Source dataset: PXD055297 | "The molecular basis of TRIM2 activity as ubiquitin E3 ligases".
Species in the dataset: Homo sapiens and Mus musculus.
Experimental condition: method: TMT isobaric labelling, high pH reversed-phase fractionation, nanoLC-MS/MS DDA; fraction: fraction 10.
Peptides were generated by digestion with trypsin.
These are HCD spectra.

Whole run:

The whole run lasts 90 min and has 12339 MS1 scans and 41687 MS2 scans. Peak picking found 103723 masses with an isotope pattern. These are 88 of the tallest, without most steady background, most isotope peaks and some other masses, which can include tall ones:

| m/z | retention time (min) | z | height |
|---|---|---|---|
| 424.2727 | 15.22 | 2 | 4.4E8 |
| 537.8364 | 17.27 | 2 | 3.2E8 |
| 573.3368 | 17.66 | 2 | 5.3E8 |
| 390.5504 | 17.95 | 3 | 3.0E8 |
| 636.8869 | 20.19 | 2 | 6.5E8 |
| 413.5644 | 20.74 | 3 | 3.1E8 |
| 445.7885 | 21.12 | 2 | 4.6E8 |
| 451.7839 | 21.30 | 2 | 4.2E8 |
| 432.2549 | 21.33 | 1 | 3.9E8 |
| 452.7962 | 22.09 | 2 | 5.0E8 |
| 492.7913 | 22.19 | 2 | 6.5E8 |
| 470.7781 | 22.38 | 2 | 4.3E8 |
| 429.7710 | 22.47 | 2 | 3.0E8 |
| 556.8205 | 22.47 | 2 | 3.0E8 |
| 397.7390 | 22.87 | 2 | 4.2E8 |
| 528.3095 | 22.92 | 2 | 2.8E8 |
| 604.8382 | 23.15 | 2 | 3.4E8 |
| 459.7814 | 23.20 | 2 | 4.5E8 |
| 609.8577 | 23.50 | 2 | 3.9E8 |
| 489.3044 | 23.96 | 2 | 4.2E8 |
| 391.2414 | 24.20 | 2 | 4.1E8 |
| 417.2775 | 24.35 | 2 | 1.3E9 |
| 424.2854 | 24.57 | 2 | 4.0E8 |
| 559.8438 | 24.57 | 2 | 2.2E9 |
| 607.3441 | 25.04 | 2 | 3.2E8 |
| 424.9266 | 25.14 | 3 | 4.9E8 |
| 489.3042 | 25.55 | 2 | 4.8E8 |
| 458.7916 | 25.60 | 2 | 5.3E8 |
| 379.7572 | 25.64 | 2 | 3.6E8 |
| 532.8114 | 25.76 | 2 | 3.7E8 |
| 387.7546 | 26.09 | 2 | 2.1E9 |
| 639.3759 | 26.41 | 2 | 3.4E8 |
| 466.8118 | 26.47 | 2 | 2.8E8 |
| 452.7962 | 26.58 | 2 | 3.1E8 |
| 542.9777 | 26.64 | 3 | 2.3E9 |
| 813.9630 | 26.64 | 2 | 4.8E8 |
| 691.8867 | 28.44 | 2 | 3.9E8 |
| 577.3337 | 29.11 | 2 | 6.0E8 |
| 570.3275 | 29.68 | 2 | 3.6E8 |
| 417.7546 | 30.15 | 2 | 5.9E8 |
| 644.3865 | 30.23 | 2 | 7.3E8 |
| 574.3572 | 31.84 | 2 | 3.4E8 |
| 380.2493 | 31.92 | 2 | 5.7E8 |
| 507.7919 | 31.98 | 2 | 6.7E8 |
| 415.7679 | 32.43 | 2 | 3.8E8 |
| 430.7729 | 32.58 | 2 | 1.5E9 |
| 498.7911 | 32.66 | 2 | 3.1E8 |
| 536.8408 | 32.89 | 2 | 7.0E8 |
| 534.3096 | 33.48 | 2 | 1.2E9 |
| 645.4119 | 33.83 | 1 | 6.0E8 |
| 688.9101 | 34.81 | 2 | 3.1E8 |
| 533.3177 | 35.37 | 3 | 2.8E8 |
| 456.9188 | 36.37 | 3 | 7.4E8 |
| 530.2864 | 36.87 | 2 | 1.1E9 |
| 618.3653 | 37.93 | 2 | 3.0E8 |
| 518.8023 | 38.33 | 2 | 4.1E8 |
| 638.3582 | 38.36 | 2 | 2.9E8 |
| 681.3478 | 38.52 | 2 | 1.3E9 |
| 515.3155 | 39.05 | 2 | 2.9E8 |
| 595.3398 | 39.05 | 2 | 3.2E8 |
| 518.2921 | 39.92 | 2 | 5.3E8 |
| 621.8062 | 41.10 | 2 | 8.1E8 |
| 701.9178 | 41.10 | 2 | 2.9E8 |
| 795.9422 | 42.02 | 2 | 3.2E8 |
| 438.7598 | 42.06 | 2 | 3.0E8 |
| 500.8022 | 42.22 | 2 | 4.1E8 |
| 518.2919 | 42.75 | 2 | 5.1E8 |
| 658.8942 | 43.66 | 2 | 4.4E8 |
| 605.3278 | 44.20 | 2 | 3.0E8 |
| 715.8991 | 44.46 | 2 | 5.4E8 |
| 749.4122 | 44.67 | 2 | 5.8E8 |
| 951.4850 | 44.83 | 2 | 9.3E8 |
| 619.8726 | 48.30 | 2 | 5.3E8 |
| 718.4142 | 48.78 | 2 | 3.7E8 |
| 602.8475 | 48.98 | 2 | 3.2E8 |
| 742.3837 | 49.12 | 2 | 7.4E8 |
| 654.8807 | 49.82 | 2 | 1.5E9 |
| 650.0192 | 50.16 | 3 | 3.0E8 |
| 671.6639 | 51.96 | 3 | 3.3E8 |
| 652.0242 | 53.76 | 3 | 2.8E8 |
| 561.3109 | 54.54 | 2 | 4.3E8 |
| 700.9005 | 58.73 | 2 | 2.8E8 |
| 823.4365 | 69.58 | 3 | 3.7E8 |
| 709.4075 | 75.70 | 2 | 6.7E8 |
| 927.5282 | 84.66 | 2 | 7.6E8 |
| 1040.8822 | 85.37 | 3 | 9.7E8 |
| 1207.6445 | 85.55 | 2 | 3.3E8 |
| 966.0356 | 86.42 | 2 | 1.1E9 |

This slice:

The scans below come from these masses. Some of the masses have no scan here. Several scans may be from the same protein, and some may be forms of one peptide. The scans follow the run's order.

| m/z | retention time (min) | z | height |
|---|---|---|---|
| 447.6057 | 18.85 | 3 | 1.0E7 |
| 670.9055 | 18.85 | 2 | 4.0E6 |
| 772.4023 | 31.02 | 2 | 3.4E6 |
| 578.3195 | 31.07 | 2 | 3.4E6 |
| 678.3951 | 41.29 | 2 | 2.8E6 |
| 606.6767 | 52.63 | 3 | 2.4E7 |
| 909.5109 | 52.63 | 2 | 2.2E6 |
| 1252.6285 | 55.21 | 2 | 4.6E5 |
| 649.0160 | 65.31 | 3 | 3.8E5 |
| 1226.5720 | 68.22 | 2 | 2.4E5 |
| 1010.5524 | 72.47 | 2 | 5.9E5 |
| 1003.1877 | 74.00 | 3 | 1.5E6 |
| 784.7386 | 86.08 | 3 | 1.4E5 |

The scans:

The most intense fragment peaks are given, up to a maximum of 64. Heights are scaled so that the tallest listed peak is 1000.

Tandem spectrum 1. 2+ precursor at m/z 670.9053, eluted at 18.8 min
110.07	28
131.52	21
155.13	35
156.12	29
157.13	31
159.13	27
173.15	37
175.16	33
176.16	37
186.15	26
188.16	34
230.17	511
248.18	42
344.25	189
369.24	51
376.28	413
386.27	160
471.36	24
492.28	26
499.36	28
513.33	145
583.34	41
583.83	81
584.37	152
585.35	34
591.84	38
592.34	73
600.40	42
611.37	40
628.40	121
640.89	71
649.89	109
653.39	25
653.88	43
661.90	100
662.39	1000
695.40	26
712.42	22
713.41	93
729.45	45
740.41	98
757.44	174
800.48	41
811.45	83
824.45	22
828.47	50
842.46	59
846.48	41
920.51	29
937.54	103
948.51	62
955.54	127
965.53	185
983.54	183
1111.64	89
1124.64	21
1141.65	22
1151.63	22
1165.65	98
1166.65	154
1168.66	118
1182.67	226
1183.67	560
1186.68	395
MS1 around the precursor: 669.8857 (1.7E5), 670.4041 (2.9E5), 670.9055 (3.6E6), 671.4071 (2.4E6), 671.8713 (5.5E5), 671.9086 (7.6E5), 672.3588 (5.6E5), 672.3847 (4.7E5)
Assignment: [+229.1629]-RLEEAHK[+229.1629], 99%
Source protein: Spectrin beta chain, non-erythrocytic 1 (Sptbn1, Q62261)
Assignments:
- imm. H, 110.07
- intact tag, 230.17
- y1+, 376.28
- b1+, 386.27
- a2+, 471.36
- b2+, 499.36
- y2+, 513.33
- y3+, 584.37
- a3+, 600.40
- b3-NH3+, 611.37
- b3+, 628.40
- p-H2O++, 661.90
- p-NH3++, 662.39
- y4-H2O+, 695.40
- y4+, 713.41
- a4+, 729.45
- b4-NH3+, 740.41
- b4+, 757.44
- a5+, 800.48
- b5-NH3+, 811.45
- y5-H2O+, 824.45
- b5+, 828.47
- y5+, 842.46
- y6-H2O+, 937.54
- b6-NH3+, 948.51
- y6+, 955.54
- b6+, 965.53

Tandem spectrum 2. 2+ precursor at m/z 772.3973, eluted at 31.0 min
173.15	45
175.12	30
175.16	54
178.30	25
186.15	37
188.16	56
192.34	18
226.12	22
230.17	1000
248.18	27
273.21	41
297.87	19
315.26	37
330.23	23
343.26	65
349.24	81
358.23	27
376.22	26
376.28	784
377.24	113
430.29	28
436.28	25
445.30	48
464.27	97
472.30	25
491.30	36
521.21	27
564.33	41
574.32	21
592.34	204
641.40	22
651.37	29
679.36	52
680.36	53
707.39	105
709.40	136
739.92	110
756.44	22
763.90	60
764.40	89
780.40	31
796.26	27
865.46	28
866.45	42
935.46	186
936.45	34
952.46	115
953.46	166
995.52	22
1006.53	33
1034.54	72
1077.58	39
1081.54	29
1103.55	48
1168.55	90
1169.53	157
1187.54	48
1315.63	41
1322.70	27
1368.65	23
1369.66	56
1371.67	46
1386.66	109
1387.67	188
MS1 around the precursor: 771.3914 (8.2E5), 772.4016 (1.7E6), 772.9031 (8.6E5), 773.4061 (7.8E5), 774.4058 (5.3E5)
Assignment: [+229.1629]-FSQSTGDTDK[+229.1629], 90%
Source protein: Transcription initiation factor TFIID subunit 1 (Taf1, Q80UV9)
Assignments:
- intact tag, 230.17
- a1+, 349.24
- y1+, 376.28
- b1+, 377.24
- a2+, 436.28
- b2+, 464.27
- y2+, 491.30
- a3+, 564.33
- b3-H2O+, 574.32
- y3+, 592.34
- a4+, 651.37
- b4+, 679.36
- y4+, 707.39
- p-NH3++, 763.90
- y5+, 764.40
- b5+, 780.40
- y6+, 865.46
- y7-NH3+, 935.46
- b7+, 952.46
- b9+, 1168.55

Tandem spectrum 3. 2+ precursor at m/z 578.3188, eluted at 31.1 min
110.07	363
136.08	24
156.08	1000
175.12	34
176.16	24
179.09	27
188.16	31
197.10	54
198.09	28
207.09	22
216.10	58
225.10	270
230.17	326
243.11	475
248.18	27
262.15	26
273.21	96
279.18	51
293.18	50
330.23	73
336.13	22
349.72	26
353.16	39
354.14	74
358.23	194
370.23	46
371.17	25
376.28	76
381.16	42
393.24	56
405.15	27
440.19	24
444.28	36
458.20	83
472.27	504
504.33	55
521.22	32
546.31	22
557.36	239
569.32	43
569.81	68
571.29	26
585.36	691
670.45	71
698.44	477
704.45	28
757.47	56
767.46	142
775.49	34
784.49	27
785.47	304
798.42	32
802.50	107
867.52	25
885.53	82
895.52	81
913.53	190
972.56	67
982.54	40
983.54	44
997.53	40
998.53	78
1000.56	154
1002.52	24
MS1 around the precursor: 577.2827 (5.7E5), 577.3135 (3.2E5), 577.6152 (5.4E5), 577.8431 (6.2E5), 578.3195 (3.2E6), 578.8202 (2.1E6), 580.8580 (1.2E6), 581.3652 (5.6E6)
Assignment: [+229.1629]-QNLLSQSH, 99%
Source protein: Spectrin beta chain, non-erythrocytic 1 (Sptbn1, Q62261)
Assignments:
- imm. H, 110.07
- y1+, 156.08
- internal SQ-H2O, 198.09
- internal SQ, 216.10
- y2-H2O+, 225.10
- intact tag, 230.17
- y2+, 243.11
- a1+, 330.23
- y3-H2O+, 353.16
- y3-NH3+, 354.14
- b1+, 358.23
- y3+, 371.17
- y4-H2O+, 440.19
- a2+, 444.28
- y4+, 458.20
- b2+, 472.27
- a3+, 557.36
- p-H2O++, 569.32
- p-NH3++, 569.81
- y5+, 571.29
- b3+, 585.36
- a4+, 670.45
- b4+, 698.44
- a5+, 757.47
- b5-H2O+, 767.46
- b5+, 785.47
- y7+, 798.42
- a6+, 885.53
- b6-H2O+, 895.52
- b6+, 913.53
- a7+, 972.56
- b7-NH3+, 983.54
- b7+, 1000.56

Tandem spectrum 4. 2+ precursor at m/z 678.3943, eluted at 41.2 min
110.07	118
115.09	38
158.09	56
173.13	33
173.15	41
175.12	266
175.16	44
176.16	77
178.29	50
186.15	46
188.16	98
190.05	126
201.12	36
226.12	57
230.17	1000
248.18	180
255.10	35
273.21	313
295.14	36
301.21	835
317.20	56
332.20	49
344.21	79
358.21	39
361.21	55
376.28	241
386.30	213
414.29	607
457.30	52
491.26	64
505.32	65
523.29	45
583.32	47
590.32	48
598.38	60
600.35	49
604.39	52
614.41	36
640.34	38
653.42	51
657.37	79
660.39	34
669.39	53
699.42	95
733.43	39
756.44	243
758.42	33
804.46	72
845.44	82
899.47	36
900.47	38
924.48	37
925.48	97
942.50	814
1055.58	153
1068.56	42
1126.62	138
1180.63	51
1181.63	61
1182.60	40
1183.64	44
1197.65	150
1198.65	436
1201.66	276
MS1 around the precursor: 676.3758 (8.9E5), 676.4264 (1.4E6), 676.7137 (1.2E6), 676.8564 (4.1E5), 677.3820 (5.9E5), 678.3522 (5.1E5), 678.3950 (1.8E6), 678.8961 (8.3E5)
Assignment: [+229.1629]-ALPSTGPQSLR, 99%
Source protein: Sorting nexin-30 (Snx30, Q8CE50)
Assignments:
- y1-NH3+, 158.09
- internal SL-CO, 173.13
- y1+, 175.12
- internal SL, 201.12
- internal PQ, 226.12
- intact tag, 230.17
- a1+, 273.21
- b1+, 301.21
- y3-NH3+, 358.21
- a2+, 386.30
- b2+, 414.29
- y5-NH3+, 583.32
- b4+, 598.38
- y5+, 600.35
- y6-NH3+, 640.34
- y6+, 657.37
- p-H2O++, 669.39
- b5+, 699.42
- b6+, 756.44
- y7+, 758.42
- y8+, 845.44
- y9-H2O+, 924.48
- y9-NH3+, 925.48
- y9+, 942.50
- y10+, 1055.58

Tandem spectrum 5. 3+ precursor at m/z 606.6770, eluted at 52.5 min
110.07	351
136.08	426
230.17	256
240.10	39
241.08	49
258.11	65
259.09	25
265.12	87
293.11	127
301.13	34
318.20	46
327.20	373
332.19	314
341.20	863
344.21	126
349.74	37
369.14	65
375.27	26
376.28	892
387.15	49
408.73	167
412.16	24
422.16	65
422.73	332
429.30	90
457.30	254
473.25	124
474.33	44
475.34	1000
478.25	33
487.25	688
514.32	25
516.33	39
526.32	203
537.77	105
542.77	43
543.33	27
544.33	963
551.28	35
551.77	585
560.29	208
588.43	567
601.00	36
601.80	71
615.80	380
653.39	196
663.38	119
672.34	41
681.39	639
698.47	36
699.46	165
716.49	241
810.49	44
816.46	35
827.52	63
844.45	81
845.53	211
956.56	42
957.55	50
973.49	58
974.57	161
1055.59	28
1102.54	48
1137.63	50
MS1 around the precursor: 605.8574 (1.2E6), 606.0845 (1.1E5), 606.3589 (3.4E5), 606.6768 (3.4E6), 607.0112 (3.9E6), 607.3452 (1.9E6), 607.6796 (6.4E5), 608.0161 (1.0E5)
Assignment: [+229.1629]-NISHYEEQLVK[+229.1629], 99%
Source protein: cAMP-dependent protein kinase type II-alpha regulatory subunit (Prkar2a, P12367)
Assignments:
- imm. H, 110.07
- imm. Y, 136.08
- intact tag, 230.17
- internal EQ-H2O, 240.10
- internal EE-H2O, 241.08
- internal EQ, 258.11
- internal EE, 259.09
- internal YE-CO, 265.12
- internal YE, 293.11
- internal HY, 301.13
- b4-H2O++, 332.19
- b4++, 341.20
- b1+, 344.21
- internal EEQ-H2O, 369.14
- y1+, 376.28
- internal EEQ, 387.15
- internal YEE, 422.16
- b5++, 422.73
- a2+, 429.30
- b2+, 457.30
- y2+, 475.34
- b6-H2O++, 478.25
- b6++, 487.25
- a3+, 516.33
- b3-H2O+, 526.32
- b7-H2O++, 542.77
- b3+, 544.33
- b7++, 551.77
- y3+, 588.43
- p-NH3+++, 601.00
- b8++, 615.80
- a4+, 653.39
- b4-H2O+, 663.38
- b9++, 672.34
- b4+, 681.39
- y4-NH3+, 699.46
- y4+, 716.49
- a5+, 816.46
- y5-H2O+, 827.52
- b5+, 844.45
- y5+, 845.53
- y6-H2O+, 956.56
- y6-NH3+, 957.55
- b6+, 973.49
- y6+, 974.57
- b7+, 1102.54
- y7+, 1137.63

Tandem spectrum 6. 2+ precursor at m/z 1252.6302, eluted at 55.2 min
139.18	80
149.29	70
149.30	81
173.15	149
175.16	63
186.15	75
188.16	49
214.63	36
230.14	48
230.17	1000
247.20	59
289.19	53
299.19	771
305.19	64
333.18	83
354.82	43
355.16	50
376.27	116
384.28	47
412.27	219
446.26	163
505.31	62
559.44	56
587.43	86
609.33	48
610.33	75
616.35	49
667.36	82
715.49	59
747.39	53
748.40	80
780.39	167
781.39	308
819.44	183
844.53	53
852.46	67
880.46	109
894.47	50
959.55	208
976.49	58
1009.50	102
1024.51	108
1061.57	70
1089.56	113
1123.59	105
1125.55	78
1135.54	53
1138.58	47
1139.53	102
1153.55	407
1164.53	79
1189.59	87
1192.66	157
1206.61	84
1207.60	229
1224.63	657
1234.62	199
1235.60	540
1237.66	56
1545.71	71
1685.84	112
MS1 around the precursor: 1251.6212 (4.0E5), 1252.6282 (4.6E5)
Assignment: [+229.1629]-K[+229.1629]QEDFMTTMDANEEK[+229.1629], 90%
Source protein: Spectrin beta chain, non-erythrocytic 1 (Sptbn1, Q62261)
Assignments:
- intact tag, 230.17
- y1+, 376.27
- y2+, 505.31
- a1+, 559.44
- b1+, 587.43
- y3-H2O+, 616.35
- b2+, 715.49
- y4+, 748.40
- y5+, 819.44
- b3+, 844.53
- b4+, 959.55
- b6+, 1237.66
- y11+, 1545.71
- b10+, 1685.84

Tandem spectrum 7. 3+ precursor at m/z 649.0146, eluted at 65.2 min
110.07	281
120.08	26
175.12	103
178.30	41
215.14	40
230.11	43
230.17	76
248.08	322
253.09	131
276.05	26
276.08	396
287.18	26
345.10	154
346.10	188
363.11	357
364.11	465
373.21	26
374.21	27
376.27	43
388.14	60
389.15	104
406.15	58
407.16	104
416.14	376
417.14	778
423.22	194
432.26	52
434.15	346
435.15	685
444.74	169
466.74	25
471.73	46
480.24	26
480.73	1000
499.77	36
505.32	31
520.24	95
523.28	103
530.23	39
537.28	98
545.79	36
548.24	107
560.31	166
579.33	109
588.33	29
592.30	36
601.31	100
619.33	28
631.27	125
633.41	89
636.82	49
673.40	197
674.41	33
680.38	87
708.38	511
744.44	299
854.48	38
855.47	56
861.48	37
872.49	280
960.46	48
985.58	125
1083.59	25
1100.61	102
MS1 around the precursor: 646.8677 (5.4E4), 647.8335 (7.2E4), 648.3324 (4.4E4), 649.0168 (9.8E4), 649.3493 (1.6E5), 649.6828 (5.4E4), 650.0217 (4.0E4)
Assignment: [+229.1629]-TTFEHDIQALGTQVR, 99%
Source protein: Spectrin beta chain, non-erythrocytic 1 (Sptbn1, Q62261)
Assignments:
- imm. H, 110.07
- imm. F, 120.08
- y1+, 175.12
- internal TQ, 230.11
- intact tag, 230.17
- internal HD, 253.09
- b5++, 423.22
- b2+, 432.26
- b6-H2O++, 471.73
- b6++, 480.73
- b7++, 537.28
- y5+, 560.31
- b3+, 579.33
- b8-H2O++, 592.30
- b8++, 601.31
- y11++, 619.33
- b9++, 636.82
- y6+, 673.40
- a4+, 680.38
- b4+, 708.38
- y7+, 744.44
- y8-H2O+, 854.48
- y8-NH3+, 855.47
- y8+, 872.49
- b6+, 960.46
- y9+, 985.58
- y10-NH3+, 1083.59
- y10+, 1100.61

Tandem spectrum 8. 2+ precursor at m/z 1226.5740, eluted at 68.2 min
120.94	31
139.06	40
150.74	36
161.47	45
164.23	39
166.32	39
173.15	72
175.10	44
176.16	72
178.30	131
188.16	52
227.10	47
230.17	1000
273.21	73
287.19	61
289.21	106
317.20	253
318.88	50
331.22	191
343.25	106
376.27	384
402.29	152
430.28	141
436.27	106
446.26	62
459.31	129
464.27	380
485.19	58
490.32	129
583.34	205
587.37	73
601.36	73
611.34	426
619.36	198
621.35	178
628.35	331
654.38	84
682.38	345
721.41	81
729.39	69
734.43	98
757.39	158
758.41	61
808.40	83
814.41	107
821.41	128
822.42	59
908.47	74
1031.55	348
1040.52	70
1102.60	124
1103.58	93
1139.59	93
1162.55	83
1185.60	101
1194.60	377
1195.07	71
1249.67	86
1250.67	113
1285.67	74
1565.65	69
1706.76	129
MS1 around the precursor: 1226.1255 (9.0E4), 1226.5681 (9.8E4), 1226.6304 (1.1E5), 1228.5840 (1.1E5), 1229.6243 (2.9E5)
Assignment: [+229.1629]-SFFAPEEENEEDFQM[+15.9949]K[+229.1629] via the M+1 peak, 70%
Source protein: Transcription initiation factor TFIID subunit 1 (Taf1, Q80UV9) (or a close relative), if the peptide is right
Assignments:
- intact tag, 230.17
- a1+, 289.21
- b1+, 317.20
- y1+, 376.27
- a2+, 436.27
- b2-H2O+, 446.26
- y2-CH4SO+, 459.31
- b2+, 464.27
- internal PEEE, 485.19
- a3+, 583.34
- y3-CH4SO+, 587.37
- b3+, 611.34
- a4+, 654.38
- b4+, 682.38
- b6+, 908.47

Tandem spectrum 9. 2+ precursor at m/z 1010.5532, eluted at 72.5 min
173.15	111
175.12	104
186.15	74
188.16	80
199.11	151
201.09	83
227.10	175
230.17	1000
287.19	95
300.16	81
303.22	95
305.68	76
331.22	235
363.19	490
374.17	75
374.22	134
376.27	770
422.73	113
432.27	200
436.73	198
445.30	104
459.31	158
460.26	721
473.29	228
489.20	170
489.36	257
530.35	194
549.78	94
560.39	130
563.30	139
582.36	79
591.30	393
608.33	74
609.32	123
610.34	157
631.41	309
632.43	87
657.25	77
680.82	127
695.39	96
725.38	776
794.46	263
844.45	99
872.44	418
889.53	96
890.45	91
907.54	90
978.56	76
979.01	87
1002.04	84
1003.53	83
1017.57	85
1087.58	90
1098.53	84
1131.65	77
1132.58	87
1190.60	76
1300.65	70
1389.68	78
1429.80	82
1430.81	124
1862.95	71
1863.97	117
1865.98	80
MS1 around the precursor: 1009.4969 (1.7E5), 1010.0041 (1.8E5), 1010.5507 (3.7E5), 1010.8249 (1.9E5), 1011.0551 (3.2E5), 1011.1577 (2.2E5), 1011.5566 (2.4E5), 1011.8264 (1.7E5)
Assignment: [+229.1629]-TEMPTTLEGAEAAIK[+229.1629], 99%
Source protein: Spectrin beta chain, non-erythrocytic 1 (Sptbn1, Q62261)
Assignments:
- intact tag, 230.17
- internal PTT, 300.16
- a1+, 303.22
- b1+, 331.22
- y1+, 376.27
- a2+, 432.27
- b2+, 460.26
- y2+, 489.36
- y3+, 560.39
- a3+, 563.30
- b3+, 591.30
- b6-H2O+, 872.44
- b6+, 890.45
- p-NH3++, 1002.04
- b7+, 1003.53
- y8+, 1017.57
- b8+, 1132.58
- b11+, 1389.68
- y12+, 1429.80
- y12+ iso1, 1430.81

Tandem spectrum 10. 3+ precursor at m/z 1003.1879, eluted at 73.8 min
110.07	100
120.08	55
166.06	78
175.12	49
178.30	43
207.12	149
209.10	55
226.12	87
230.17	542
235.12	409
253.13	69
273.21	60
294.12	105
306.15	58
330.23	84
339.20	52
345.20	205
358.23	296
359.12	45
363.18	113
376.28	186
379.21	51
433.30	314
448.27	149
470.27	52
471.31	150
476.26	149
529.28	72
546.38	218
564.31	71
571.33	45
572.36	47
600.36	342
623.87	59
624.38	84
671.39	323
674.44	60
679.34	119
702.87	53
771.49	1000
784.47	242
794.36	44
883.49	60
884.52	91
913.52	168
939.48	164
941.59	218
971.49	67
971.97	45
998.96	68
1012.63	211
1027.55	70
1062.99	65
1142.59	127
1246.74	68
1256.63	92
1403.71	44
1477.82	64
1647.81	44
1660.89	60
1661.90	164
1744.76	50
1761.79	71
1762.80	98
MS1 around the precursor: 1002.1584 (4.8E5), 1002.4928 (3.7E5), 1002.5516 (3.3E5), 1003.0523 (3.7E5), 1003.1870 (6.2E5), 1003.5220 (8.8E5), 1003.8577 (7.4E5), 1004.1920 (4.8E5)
Assignment: [+229.1629]-QLEALENDNFQDDPHAGLPQLGK[+229.1629], 99%
Source protein: Zinc finger HIT domain-containing protein 1 (Znhit1, Q8R331)
Assignments:
- imm. H, 110.07
- imm. F, 120.08
- internal PH-CO, 207.12
- internal HA, 209.10
- internal PQ, 226.12
- intact tag, 230.17
- internal PH, 235.12
- internal PHA, 306.15
- a1+, 330.23
- internal LPQ, 339.20
- b1+, 358.23
- internal END, 359.12
- internal PHAG, 363.18
- y1+, 376.28
- internal HAGL, 379.21
- y2+, 433.30
- b2+, 471.31
- internal PHAGL, 476.26
- y3+, 546.38
- a3+, 572.36
- b3+, 600.36
- y10++, 623.87
- y10++ iso1, 624.38
- b4+, 671.39
- y4+, 674.44
- y5+, 771.49
- b5+, 784.47
- b6+, 913.52
- y7+, 941.59
- y8+, 1012.63
- b7+, 1027.55
- b8+, 1142.59
- y10+, 1246.74
- b9+, 1256.63
- b10+, 1403.71
- b13-NH3+, 1744.76
- b13+, 1761.79
- b13+ iso1, 1762.80

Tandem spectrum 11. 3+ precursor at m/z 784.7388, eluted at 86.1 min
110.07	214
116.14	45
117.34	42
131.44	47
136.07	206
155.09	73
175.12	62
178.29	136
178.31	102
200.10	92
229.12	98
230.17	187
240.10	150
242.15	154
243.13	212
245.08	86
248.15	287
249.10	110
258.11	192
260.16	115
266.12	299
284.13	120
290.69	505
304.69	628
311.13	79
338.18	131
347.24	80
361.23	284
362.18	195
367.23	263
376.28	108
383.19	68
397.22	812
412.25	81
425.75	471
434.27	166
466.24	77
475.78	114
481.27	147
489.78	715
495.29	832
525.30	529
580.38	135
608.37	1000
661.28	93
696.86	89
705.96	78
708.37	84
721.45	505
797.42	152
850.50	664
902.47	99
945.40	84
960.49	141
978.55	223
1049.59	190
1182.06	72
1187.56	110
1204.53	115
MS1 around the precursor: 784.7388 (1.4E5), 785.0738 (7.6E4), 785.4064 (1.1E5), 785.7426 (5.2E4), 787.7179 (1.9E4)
Assignment: [+229.1629]-HQILEQAVEDYAETVHQL, 99%
Source protein: Spectrin beta chain, non-erythrocytic 1 (Sptbn1, Q62261)
Assignments:
- imm. H, 110.07
- imm. Y, 136.07
- internal QA, 200.10
- internal VE, 229.12
- intact tag, 230.17
- internal EQ-H2O, 240.10
- y2-H2O+, 242.15
- y2-NH3+, 243.13
- internal ED, 245.08
- b2++, 248.15
- internal EQ, 258.11
- y2+, 260.16
- internal HQ, 266.12
- b3++, 304.69
- internal TVH, 338.18
- b4++, 361.23
- b1+, 367.23
- y3+, 397.22
- b5++, 425.75
- b6-NH3++, 481.27
- b6++, 489.78
- b2+, 495.29
- b7++, 525.30
- a3+, 580.38
- b3+, 608.37
- b10++, 696.86
- y6-H2O+, 708.37
- b4+, 721.45
- y7+, 797.42
- b5+, 850.50
- b6+, 978.55
- b7+, 1049.59

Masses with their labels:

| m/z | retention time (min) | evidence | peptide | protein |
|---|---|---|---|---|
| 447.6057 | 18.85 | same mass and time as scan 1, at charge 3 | [+229.1629]-RLEEAHK[+229.1629] | Sptbn1 |
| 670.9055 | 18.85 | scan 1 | [+229.1629]-RLEEAHK[+229.1629] | Sptbn1 |
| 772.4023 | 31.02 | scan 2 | [+229.1629]-FSQSTGDTDK[+229.1629] | Taf1 |
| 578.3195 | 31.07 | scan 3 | [+229.1629]-QNLLSQSH | Sptbn1 |
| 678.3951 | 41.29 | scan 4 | [+229.1629]-ALPSTGPQSLR | Snx30 |
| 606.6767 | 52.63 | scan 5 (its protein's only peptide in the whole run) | [+229.1629]-NISHYEEQLVK[+229.1629] | Prkar2a (rests on one peptide) |
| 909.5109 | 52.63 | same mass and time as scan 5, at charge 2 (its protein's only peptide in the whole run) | [+229.1629]-NISHYEEQLVK[+229.1629] | Prkar2a (rests on one peptide) |
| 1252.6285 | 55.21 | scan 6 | [+229.1629]-K[+229.1629]QEDFMTTMDANEEK[+229.1629] | Sptbn1 |
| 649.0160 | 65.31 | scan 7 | [+229.1629]-TTFEHDIQALGTQVR | Sptbn1 |
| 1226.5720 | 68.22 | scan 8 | [+229.1629]-SFFAPEEENEEDFQM[+15.9949]K[+229.1629] via the M+1 peak (uncertain) | Taf1 (or a close relative), if the peptide is right |
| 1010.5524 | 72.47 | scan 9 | [+229.1629]-TEMPTTLEGAEAAIK[+229.1629] | Sptbn1 |
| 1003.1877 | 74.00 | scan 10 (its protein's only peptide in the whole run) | [+229.1629]-QLEALENDNFQDDPHAGLPQLGK[+229.1629] | Znhit1 (rests on one peptide) |
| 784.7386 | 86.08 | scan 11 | [+229.1629]-HQILEQAVEDYAETVHQL | Sptbn1 |

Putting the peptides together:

- Scans 1, 3, 6, 7, 9 and 11: 6 peptides of Spectrin beta chain, non-erythrocytic 1 (Sptbn1, Q62261). These scans cover residues 1162-1169, 1195-1224, 1587-1593, 1634-1651 and 1847-1861 of its 2363 residues.